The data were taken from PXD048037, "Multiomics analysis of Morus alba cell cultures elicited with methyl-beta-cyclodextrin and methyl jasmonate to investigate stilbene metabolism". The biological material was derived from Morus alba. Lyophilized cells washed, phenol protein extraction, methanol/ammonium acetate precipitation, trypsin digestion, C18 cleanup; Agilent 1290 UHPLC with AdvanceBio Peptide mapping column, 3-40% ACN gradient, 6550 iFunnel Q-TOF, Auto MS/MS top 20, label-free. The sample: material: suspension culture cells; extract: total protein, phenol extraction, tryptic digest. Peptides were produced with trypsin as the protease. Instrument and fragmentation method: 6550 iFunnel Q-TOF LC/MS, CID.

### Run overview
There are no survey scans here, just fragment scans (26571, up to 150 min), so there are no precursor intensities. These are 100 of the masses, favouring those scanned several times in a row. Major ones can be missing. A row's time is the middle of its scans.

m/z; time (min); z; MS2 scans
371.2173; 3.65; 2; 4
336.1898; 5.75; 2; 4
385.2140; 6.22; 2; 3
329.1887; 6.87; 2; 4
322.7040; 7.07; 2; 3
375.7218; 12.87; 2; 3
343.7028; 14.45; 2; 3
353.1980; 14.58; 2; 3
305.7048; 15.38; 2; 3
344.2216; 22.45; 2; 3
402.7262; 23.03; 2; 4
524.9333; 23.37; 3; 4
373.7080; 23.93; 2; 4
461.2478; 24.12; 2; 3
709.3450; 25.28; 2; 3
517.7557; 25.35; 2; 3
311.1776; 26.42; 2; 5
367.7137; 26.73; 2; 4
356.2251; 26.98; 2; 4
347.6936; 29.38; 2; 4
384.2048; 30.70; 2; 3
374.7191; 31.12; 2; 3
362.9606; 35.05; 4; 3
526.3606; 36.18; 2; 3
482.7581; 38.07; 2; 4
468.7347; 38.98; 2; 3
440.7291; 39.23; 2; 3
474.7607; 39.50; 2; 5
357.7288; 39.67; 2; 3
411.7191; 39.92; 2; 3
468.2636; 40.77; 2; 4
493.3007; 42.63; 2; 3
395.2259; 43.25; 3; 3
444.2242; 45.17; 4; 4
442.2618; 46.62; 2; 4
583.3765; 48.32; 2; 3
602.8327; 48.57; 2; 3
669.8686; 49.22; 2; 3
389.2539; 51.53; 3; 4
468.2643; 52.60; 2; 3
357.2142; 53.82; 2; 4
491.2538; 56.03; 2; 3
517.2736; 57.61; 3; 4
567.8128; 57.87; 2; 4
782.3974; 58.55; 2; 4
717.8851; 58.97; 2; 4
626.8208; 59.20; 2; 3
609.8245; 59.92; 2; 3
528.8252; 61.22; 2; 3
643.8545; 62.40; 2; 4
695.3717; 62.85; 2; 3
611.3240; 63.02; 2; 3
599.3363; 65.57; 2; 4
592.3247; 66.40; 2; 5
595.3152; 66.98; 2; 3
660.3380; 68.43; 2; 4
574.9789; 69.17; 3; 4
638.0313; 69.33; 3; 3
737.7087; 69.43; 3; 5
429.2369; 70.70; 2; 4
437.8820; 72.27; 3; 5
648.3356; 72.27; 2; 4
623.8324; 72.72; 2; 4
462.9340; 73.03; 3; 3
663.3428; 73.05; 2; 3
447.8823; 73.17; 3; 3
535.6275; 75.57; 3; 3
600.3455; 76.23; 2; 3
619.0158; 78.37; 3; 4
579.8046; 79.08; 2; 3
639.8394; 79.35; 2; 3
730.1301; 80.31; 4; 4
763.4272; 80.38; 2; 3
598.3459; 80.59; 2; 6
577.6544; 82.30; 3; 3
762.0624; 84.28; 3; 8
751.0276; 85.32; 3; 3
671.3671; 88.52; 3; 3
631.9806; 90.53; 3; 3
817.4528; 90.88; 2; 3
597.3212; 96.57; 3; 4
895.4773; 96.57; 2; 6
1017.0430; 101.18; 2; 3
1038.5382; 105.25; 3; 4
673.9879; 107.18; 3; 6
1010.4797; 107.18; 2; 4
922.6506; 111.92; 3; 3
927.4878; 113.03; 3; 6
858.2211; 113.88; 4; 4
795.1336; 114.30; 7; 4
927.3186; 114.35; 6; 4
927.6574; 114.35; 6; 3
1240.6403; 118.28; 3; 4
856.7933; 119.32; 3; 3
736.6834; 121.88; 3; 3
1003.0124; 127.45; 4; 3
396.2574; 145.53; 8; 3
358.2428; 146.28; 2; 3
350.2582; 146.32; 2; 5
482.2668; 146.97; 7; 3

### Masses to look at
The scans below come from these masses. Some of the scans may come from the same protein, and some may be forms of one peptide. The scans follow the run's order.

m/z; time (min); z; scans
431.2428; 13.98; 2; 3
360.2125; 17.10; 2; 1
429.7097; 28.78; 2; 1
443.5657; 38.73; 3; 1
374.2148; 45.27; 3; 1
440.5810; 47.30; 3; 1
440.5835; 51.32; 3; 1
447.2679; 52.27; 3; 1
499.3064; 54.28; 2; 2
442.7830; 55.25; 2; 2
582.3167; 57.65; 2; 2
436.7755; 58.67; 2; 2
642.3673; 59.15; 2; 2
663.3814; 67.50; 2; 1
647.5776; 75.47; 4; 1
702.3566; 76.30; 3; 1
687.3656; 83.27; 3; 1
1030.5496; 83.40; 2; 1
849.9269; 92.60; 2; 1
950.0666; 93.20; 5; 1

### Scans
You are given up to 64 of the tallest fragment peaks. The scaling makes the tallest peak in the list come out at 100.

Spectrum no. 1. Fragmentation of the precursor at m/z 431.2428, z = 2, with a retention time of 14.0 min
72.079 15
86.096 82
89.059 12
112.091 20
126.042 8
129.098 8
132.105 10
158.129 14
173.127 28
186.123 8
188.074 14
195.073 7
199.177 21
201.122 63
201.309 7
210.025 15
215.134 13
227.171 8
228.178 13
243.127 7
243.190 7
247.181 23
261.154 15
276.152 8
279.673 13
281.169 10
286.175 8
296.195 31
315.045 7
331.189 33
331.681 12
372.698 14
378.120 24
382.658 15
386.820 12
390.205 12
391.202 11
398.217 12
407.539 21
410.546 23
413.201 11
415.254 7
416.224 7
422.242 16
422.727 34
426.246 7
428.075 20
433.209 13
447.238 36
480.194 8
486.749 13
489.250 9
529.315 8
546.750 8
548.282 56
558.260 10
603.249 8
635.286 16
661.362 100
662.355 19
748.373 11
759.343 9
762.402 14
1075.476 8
Interpretation: VTITGSQR (prob. 0.75)
From: RNA-binding protein Nova-1 (L484_007994, W9QT90, Morus notabilis), if the peptide is right
Peak annotations: 72.079: imm(V); 86.096: imm(L/I); 173.127: a2; 201.122: b2; 296.195: b3-H2O; 331.189: y6++; 372.698: y7-H2O++; 390.205: y3; 415.254: b4; 422.242: p-H2O++; 422.727: p-NH3++; 447.238: y4; 548.282: y5; 661.362: y6; 762.402: y7

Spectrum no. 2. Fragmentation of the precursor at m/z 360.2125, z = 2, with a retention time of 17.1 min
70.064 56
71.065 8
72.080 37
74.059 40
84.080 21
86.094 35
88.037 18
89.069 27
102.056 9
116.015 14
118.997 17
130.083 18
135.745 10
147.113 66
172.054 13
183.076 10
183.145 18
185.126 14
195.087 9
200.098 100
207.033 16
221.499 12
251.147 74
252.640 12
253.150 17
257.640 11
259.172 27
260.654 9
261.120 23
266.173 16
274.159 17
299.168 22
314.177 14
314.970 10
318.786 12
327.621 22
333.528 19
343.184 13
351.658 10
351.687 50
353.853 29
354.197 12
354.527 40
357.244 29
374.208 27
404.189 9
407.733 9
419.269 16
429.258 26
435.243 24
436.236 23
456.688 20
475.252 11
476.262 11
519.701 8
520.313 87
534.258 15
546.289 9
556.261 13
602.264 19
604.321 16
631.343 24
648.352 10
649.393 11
Interpretation: none found

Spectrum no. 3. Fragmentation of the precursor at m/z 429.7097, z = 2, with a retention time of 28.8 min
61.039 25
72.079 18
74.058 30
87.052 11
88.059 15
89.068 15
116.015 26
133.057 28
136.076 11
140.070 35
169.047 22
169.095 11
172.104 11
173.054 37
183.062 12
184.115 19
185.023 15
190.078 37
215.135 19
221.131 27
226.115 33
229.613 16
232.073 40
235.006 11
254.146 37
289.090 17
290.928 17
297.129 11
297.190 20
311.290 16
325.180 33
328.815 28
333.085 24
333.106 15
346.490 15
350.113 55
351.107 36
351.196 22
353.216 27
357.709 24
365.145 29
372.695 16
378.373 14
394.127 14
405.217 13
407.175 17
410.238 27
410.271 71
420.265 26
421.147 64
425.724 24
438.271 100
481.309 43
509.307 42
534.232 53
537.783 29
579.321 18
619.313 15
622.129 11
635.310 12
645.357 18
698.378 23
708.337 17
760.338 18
Interpretation: VGPALAC[Carbamidomethyl]GN (prob. 0.95)
From: aldehyde dehydrogenase (NAD(+)) (L484_014994, W9RMT5, Morus notabilis)
Peak annotations: 72.079: imm(V); 173.054: y2-NH3; 254.146: b3; 333.085: y3-NH3; 350.113: y3; 353.216: int(PALA); 420.265: b5-H2O; 421.147: y4; 438.271: b5; 481.309: a6; 509.307: b6; 534.232: y5; 708.337: b8-H2O

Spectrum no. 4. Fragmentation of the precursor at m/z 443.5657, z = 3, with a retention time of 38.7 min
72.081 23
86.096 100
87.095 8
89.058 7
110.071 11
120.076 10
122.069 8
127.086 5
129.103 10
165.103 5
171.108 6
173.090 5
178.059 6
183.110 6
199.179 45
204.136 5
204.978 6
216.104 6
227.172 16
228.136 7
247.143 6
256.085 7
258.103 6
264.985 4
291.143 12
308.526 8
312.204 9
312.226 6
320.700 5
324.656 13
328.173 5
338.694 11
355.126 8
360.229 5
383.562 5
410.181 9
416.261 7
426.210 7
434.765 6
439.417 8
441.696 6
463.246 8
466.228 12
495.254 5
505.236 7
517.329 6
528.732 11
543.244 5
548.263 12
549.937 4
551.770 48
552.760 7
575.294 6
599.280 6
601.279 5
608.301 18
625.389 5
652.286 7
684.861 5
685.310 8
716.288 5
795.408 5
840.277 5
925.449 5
Interpretation: not identified

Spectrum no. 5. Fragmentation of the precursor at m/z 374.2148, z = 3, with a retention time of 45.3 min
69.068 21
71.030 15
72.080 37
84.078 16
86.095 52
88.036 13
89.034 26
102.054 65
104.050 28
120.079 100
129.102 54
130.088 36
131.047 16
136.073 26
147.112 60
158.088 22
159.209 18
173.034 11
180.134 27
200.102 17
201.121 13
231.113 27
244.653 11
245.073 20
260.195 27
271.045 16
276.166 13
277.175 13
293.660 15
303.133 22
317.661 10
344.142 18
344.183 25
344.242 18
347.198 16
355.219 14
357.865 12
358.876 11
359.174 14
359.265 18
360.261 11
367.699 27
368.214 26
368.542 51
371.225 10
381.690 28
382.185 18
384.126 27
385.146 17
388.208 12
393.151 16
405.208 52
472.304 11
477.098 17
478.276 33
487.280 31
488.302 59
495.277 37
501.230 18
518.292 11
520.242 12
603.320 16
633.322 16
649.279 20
Interpretation: FKEIDEVIK (prob. 0.99)
From: aldehyde dehydrogenase (NAD(+)) (L484_014994, W9RMT5, Morus notabilis)
Peak annotations: 72.080: imm(V); 86.095: imm(L/I); 102.054: imm(E); 120.079: imm(F); 129.102: y1-H2O; 130.088: y1-NH3; 147.112: y1; 180.134: y3++; 244.653: y4++; 245.073: int(DE); 260.195: y2; 276.166: b2; 293.660: y5-NH3++; 344.142: int(DEV); 359.265: y3; 368.214: p-H2O+++; 368.542: p-NH3+++; 371.225: int(KEI); 381.690: b6++; 405.208: b3; 478.276: y8-H2O++; 487.280: y8++; 488.302: y4; 518.292: b4; 603.320: y5; 633.322: b5

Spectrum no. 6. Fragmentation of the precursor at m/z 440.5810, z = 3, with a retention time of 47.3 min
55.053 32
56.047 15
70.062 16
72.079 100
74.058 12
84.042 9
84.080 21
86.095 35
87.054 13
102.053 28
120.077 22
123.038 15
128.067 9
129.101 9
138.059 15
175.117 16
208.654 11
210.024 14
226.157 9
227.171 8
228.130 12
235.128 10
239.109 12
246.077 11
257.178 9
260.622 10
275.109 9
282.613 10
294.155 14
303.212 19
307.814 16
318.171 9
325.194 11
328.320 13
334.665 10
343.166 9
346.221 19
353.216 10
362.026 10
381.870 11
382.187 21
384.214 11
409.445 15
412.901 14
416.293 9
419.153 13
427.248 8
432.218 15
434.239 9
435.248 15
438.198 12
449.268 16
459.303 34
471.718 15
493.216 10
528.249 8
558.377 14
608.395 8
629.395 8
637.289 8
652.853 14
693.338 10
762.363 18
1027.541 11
Interpretation: FKEIDEVIK[Carbamyl]R (prob. 0.40)
From: aldehyde dehydrogenase (NAD(+)) (L484_014994, W9RMT5, Morus notabilis), if the peptide is right
Peak annotations: 72.079: imm(V); 84.080: imm(K-NH3); 86.095: imm(L/I); 175.117: y1; 346.221: y2; 449.268: y7-H2O++; 459.303: y3; 558.377: y4; 762.363: b6; 1027.541: y8-NH3

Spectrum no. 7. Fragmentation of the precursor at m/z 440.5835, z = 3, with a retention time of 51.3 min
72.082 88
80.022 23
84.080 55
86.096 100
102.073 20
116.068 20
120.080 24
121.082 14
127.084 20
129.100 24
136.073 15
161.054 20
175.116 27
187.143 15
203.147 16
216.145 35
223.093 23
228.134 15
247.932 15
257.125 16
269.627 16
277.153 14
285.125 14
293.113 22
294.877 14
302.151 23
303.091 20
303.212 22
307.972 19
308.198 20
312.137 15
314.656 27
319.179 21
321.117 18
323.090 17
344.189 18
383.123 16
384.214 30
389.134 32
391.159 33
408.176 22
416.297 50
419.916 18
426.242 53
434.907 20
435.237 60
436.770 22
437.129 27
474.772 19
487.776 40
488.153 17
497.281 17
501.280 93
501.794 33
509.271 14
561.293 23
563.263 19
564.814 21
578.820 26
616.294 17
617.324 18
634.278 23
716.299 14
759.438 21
Interpretation: FK[Carbamyl]EIDEVIKR (prob. 0.90)
From: aldehyde dehydrogenase (NAD(+)) (L484_014994, W9RMT5, Morus notabilis)
Peak annotations: 72.082: imm(V); 84.080: imm(K-NH3); 86.096: imm(L/I); 120.080: imm(F); 175.116: y1; 302.151: b2-NH3; 303.212: y2; 319.179: b2; 416.297: y3; 434.907: p-NH3+++; 436.770: y7++; 501.280: y8++; 509.271: b8++; 561.293: b4; 759.438: y6

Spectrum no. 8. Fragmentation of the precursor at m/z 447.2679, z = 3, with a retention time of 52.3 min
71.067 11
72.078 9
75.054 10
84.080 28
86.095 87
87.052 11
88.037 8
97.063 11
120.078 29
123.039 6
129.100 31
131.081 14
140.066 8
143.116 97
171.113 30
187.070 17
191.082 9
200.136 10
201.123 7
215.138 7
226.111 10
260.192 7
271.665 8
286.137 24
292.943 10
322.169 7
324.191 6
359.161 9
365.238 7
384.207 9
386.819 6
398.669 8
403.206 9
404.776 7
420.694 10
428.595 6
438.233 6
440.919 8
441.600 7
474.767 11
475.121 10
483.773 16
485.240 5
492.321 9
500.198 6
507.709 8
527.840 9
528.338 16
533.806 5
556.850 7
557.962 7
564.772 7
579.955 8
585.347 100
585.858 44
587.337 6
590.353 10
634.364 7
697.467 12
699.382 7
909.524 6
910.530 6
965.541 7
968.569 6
Interpretation: GIDAGTKPIINLK (prob. 0.80)
From: Serine carboxypeptidase-like 20 (L484_007450, W9R7K7, Morus notabilis), if the peptide is right
Peak annotations: 84.080: imm(K-NH3); 86.095: imm(L/I); 143.116: a2; 171.113: b2; 187.070: int(DA); 260.192: y2; 286.137: b3; 322.169: b7++; 404.776: y7-NH3++; 441.600: p-NH3+++; 492.321: y9++; 527.840: y10++; 585.347: y11++; 697.467: y6

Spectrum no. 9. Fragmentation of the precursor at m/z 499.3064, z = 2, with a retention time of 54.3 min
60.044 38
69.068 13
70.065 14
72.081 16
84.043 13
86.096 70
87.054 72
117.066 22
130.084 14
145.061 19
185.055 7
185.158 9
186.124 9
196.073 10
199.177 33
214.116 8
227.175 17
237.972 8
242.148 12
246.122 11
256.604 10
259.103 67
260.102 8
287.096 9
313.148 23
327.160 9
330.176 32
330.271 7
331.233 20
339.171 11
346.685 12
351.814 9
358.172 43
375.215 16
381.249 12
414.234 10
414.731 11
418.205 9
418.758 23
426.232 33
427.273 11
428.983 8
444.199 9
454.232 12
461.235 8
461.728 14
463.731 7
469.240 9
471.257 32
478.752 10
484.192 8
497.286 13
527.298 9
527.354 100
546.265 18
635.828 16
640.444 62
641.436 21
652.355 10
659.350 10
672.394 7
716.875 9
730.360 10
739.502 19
Interpretation: SGNVLPVALK (prob. 0.99)
From: Protein groES (L484_010016, W9QG08, Morus notabilis)
Peak annotations: 60.044: a1; 70.065: imm(P); 72.081: imm(V); 86.096: imm(L/I); 87.054: imm(N); 117.066: a2; 130.084: y1-NH3; 145.061: b2; 259.103: b3; 330.176: a4; 331.233: y3; 358.172: b4; 381.249: int(LPVA); 454.232: b5-NH3; 471.257: b5; 527.354: y5; 640.444: y6; 739.502: y7

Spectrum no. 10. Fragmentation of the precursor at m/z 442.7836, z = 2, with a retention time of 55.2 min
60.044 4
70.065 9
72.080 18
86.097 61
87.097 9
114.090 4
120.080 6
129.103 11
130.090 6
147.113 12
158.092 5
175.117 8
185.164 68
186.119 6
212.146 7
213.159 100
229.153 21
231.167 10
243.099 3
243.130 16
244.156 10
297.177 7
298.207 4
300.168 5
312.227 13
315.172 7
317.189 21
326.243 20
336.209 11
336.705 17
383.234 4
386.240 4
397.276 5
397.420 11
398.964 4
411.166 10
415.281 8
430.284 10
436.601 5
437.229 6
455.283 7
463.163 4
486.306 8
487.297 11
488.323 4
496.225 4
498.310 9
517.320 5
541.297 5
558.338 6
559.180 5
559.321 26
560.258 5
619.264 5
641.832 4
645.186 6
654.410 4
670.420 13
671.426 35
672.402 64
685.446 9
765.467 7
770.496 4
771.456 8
Interpretation: IVLELAAR (prob. 0.99)
From: aldehyde dehydrogenase (NAD(+)) (L484_014994, W9RMT5, Morus notabilis)
Peak annotations: 72.080: imm(V); 86.097: imm(L/I); 158.092: y1-NH3; 175.117: y1; 185.164: a2; 213.159: b2; 300.168: y3-NH3; 317.189: y3; 326.243: b3; 336.705: y6++; 386.240: y7++; 430.284: y4; 455.283: b4; 559.321: y5; 672.402: y6

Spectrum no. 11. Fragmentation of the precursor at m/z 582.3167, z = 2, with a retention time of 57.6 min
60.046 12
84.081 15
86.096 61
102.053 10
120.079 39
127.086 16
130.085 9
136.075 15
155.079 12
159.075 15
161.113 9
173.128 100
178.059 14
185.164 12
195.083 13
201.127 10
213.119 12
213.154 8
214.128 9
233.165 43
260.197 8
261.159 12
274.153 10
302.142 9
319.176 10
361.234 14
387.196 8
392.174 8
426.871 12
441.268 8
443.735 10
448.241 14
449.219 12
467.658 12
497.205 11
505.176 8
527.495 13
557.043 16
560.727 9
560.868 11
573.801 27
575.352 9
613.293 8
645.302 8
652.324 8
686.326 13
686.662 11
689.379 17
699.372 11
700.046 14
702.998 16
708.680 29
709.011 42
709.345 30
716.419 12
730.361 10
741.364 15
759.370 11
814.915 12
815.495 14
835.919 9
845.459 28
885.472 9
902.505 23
Interpretation: not identified

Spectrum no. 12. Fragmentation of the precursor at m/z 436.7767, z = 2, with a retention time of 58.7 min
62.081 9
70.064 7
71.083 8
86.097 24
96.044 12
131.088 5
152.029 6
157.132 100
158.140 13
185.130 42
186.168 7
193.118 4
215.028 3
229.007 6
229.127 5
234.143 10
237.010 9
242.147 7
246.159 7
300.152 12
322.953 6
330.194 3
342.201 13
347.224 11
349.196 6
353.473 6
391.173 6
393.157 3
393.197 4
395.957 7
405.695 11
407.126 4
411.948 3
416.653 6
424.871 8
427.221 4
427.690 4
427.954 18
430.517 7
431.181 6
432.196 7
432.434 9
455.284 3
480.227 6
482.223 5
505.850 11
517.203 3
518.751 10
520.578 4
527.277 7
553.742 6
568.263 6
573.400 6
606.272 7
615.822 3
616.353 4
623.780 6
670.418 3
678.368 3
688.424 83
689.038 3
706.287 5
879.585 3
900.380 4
Interpretation: AIDLILSK (prob. 0.80)
From: RNA-binding protein Nova-1 (L484_007994, W9QT90, Morus notabilis), if the peptide is right
Peak annotations: 86.097: imm(L/I); 157.132: a2; 185.130: b2; 234.143: y2; 300.152: b3; 342.201: int(IDL); 347.224: y3; 455.284: int(IDLI); 573.400: y5; 670.418: y6-H2O; 688.424: y6

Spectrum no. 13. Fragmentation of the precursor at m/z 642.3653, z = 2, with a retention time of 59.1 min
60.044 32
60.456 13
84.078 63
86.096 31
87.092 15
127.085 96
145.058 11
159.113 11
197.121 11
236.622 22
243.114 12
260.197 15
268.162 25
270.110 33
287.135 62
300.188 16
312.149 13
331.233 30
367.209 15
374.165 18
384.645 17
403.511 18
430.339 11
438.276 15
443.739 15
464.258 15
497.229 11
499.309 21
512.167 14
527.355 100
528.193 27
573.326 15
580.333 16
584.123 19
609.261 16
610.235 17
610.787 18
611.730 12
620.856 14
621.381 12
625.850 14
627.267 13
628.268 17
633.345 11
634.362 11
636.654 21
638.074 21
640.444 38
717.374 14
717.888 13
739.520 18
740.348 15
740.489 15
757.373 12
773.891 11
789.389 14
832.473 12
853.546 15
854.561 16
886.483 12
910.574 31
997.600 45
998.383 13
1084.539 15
Relative to scan 9, the neutral mass is about 286.12 Da heavier. The peaks in common include that scan's y3, y5 and y6. Shifted by that mass: scan 9's b5 to 757.373 (b7 here).
Interpretation: DK[Carbamyl]SGNVLPVALK (prob. 0.90)
From: Protein groES (L484_010016, W9QG08, Morus notabilis)
Peak annotations: 60.044: imm(S); 86.096: imm(L/I); 260.197: y2; 270.110: b2-NH3; 287.135: b2; 331.233: y3; 374.165: b3; 499.309: y10++; 527.355: y5; 627.267: b6-NH3; 640.444: y6; 739.520: y7; 740.348: b7-NH3; 757.373: b7; 853.546: y8; 910.574: y9; 997.600: y10

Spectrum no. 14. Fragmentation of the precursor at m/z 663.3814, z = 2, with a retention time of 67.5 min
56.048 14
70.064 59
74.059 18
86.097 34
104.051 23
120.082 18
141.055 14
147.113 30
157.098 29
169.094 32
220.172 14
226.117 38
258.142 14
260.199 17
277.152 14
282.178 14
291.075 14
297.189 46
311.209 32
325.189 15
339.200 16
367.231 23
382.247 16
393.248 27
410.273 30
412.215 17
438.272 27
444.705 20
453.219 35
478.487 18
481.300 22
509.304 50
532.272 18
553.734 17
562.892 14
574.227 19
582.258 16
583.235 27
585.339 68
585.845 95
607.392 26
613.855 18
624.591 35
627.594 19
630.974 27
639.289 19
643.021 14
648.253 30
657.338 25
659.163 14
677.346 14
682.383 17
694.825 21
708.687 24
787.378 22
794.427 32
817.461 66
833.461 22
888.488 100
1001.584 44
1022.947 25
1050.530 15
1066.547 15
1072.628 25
Compared with scan 3, the neutral mass is about 467.34 Da heavier. Shared peaks include that scan's b5 and b6. Moved by the same mass: scan 3's y3 to 817.461 (y8 here), y4 to 888.488 (y9 here), y5 to 1001.584 (y10 here).
Interpretation: VGPALACGNAIVIK (prob. 0.99)
From: aldehyde dehydrogenase (NAD(+)) (L484_014994, W9RMT5, Morus notabilis)
Peak annotations: 70.064: imm(P); 86.097: imm(L/I); 147.113: y1; 157.098: b2; 226.117: int(GPA); 260.199: y2; 325.189: b4; 438.272: b5; 509.304: b6; 585.339: y12++; 585.845: y12++ isotope; 613.855: y13++; 817.461: y8; 888.488: y9; 1001.584: y10; 1072.628: y11

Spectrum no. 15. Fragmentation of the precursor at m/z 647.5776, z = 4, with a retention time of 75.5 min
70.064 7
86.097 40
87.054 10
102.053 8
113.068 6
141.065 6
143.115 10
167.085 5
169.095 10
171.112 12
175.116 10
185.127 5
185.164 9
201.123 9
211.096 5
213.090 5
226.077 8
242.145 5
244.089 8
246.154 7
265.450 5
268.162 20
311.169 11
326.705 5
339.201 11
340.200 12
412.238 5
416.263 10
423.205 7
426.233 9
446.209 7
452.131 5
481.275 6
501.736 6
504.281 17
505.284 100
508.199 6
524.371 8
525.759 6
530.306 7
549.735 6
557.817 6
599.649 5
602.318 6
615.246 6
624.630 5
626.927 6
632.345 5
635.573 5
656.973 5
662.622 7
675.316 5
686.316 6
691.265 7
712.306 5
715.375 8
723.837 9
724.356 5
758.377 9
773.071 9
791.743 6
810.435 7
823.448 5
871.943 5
Interpretation: not identified

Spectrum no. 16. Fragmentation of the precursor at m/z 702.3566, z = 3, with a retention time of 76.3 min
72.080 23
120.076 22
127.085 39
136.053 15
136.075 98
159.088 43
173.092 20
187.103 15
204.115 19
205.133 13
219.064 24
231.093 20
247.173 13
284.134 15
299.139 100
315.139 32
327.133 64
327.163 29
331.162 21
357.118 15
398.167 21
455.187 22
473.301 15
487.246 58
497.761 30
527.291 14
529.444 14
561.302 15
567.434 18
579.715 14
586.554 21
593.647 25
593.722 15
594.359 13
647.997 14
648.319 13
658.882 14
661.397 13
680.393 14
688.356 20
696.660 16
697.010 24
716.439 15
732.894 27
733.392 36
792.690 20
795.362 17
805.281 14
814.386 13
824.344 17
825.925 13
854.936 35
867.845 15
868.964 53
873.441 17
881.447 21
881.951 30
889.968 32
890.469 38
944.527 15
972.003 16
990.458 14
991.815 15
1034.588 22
Interpretation: no reliable match

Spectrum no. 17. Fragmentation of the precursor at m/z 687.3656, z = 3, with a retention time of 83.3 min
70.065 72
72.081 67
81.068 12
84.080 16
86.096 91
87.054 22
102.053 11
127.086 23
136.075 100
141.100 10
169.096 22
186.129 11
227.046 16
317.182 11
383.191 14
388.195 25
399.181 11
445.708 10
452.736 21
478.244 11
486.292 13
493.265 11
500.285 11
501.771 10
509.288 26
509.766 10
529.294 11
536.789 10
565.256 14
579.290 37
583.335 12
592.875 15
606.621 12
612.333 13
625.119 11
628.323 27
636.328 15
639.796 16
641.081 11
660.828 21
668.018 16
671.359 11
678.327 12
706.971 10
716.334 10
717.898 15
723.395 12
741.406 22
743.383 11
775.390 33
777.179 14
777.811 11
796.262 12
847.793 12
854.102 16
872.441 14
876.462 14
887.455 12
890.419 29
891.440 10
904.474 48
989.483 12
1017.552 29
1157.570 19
Interpretation: LSIATFQNPAPEATVYPLK (prob. 0.40); else SSSGSIGDHHQQPVLKRAR (prob. 0.10)
The evidence is split between these peptides.
From: Naringenin,2-oxoglutarate 3-dioxygenase (F3H, A0A1D8KVT4, Morus alba), if the peptide is right
Peak annotations (top candidate): 70.065: imm(P); 72.081: imm(V); 84.080: imm(K-NH3); 86.096: imm(L/I); 87.054: imm(N); 136.075: imm(Y); 486.292: b5; 500.285: y9-H2O++; 509.288: y9++; 1017.552: y9
Likely co-fragmented peptide: QISELGIYPAVDPLDSTSR (3+), giving 565.256: y5; 775.390: y7; 890.419: y8; 904.474: b8; 989.483: y9

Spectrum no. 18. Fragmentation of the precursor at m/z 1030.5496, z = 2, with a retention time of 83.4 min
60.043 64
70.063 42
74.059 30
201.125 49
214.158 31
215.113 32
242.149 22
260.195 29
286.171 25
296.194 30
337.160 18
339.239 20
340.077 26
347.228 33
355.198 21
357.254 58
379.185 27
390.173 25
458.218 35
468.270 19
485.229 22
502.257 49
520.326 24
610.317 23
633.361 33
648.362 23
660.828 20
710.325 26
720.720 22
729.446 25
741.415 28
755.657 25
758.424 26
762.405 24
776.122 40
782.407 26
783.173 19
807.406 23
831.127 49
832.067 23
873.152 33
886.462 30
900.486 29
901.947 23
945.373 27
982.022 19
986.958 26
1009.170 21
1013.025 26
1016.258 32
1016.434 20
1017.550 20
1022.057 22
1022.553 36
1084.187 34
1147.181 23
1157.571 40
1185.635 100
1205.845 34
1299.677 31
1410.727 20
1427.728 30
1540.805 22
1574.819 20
Interpretation: LSIATFQNPAPEATVYPLK (prob. 0.90)
From: Naringenin,2-oxoglutarate 3-dioxygenase (F3H, A0A1D8KVT4, Morus alba)
Peak annotations: 60.043: imm(S); 70.063: imm(P); 74.059: imm(T); 201.125: b2; 260.195: y2; 296.194: b3-H2O; 339.239: y3-H2O; 357.254: y3; 390.173: int(FQN); 633.361: b6; 1017.550: y9; 1022.057: p-NH3++; 1022.553: p-NH3++ isotope; 1185.635: y11; 1299.677: y12; 1410.727: y13-NH3; 1427.728: y13; 1540.805: b15; 1574.819: y14

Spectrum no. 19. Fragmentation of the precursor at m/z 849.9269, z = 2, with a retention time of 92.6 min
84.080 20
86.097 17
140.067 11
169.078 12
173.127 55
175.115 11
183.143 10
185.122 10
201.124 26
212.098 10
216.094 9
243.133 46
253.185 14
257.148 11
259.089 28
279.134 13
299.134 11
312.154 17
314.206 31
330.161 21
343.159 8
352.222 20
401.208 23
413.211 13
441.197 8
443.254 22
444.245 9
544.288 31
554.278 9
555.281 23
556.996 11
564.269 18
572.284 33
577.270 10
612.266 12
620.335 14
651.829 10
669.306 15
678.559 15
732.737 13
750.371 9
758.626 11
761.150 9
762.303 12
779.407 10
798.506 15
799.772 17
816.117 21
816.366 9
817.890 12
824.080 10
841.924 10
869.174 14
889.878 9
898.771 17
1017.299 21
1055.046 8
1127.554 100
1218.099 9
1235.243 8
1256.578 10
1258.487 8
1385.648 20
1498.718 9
Interpretation: SILEEPITFAEMYR (prob. 0.90)
From: Naringenin,2-oxoglutarate 3-dioxygenase (F3H, A0A1D8KVT4, Morus alba)
Peak annotations: 86.097: imm(L/I); 173.127: a2; 201.124: b2; 314.206: b3; 443.254: b4; 554.278: b5-H2O; 555.281: y9-H2O++; 572.284: b5; 669.306: y5; 816.366: y6; 1127.554: y9; 1256.578: y10; 1385.648: y11; 1498.718: y12

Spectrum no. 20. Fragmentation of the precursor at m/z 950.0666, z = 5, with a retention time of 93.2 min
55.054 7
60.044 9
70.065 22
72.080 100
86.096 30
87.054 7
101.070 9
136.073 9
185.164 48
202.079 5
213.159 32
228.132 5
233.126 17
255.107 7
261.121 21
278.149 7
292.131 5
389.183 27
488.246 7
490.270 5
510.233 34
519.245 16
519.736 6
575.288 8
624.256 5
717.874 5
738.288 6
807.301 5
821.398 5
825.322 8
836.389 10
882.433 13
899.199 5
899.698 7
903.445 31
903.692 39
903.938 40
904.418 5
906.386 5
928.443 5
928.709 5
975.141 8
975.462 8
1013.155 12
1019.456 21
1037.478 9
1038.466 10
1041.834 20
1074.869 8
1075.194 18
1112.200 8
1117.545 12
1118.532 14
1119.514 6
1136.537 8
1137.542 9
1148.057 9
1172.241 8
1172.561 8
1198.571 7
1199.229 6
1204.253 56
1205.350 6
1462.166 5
Interpretation: no peptide assigned

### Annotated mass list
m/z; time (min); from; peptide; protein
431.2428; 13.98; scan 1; VTITGSQR (uncertain); RNA-binding protein Nova-1 (W9QT90), if the peptide is right
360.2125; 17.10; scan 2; unknown; -
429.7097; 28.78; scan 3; VGPALAC[Carbamidomethyl]GN; aldehyde dehydrogenase (NAD(+)) (W9RMT5)
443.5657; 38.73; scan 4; unknown; -
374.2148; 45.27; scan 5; FKEIDEVIK; aldehyde dehydrogenase (NAD(+)) (W9RMT5)
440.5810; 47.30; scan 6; FKEIDEVIK[Carbamyl]R (only a guess); aldehyde dehydrogenase (NAD(+)) (W9RMT5), if the peptide is right
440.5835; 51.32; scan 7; FK[Carbamyl]EIDEVIKR; aldehyde dehydrogenase (NAD(+)) (W9RMT5)
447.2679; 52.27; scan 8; GIDAGTKPIINLK (uncertain); Serine carboxypeptidase-like 20 (W9R7K7), if the peptide is right
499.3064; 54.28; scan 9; SGNVLPVALK; Protein groES (W9QG08)
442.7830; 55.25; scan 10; IVLELAAR; aldehyde dehydrogenase (NAD(+)) (W9RMT5)
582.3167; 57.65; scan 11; unknown; -
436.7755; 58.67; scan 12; AIDLILSK (uncertain); RNA-binding protein Nova-1 (W9QT90), if the peptide is right
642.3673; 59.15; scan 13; DK[Carbamyl]SGNVLPVALK; Protein groES (W9QG08)
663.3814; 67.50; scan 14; VGPALACGNAIVIK; aldehyde dehydrogenase (NAD(+)) (W9RMT5)
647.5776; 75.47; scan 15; unknown; -
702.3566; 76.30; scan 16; unknown; -
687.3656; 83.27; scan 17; LSIATFQNPAPEATVYPLK (only a guess); F3H, if the peptide is right
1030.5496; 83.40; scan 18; LSIATFQNPAPEATVYPLK; F3H
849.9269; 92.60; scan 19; SILEEPITFAEMYR; F3H
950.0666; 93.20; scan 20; unknown; -

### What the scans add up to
- Scans 3, 5, 7, 10 and 14: 5 peptides of aldehyde dehydrogenase (NAD(+)) (L484_014994, W9RMT5, Morus notabilis). These scans cover residues 224-237, 297-304 and 455-464 of its 546 residues. Scan 6 may belong here too.
- Scans 9 and 13: 2 peptides of Protein groES (L484_010016, W9QG08, Morus notabilis). These scans cover residues 51-62 of its 98 residues.
- Scans 18 and 19: 2 peptides of Naringenin,2-oxoglutarate 3-dioxygenase (F3H, A0A1D8KVT4, Morus alba). These scans cover residues 286-304 and 311-324 of its 365 residues. Scan 17 may belong here too.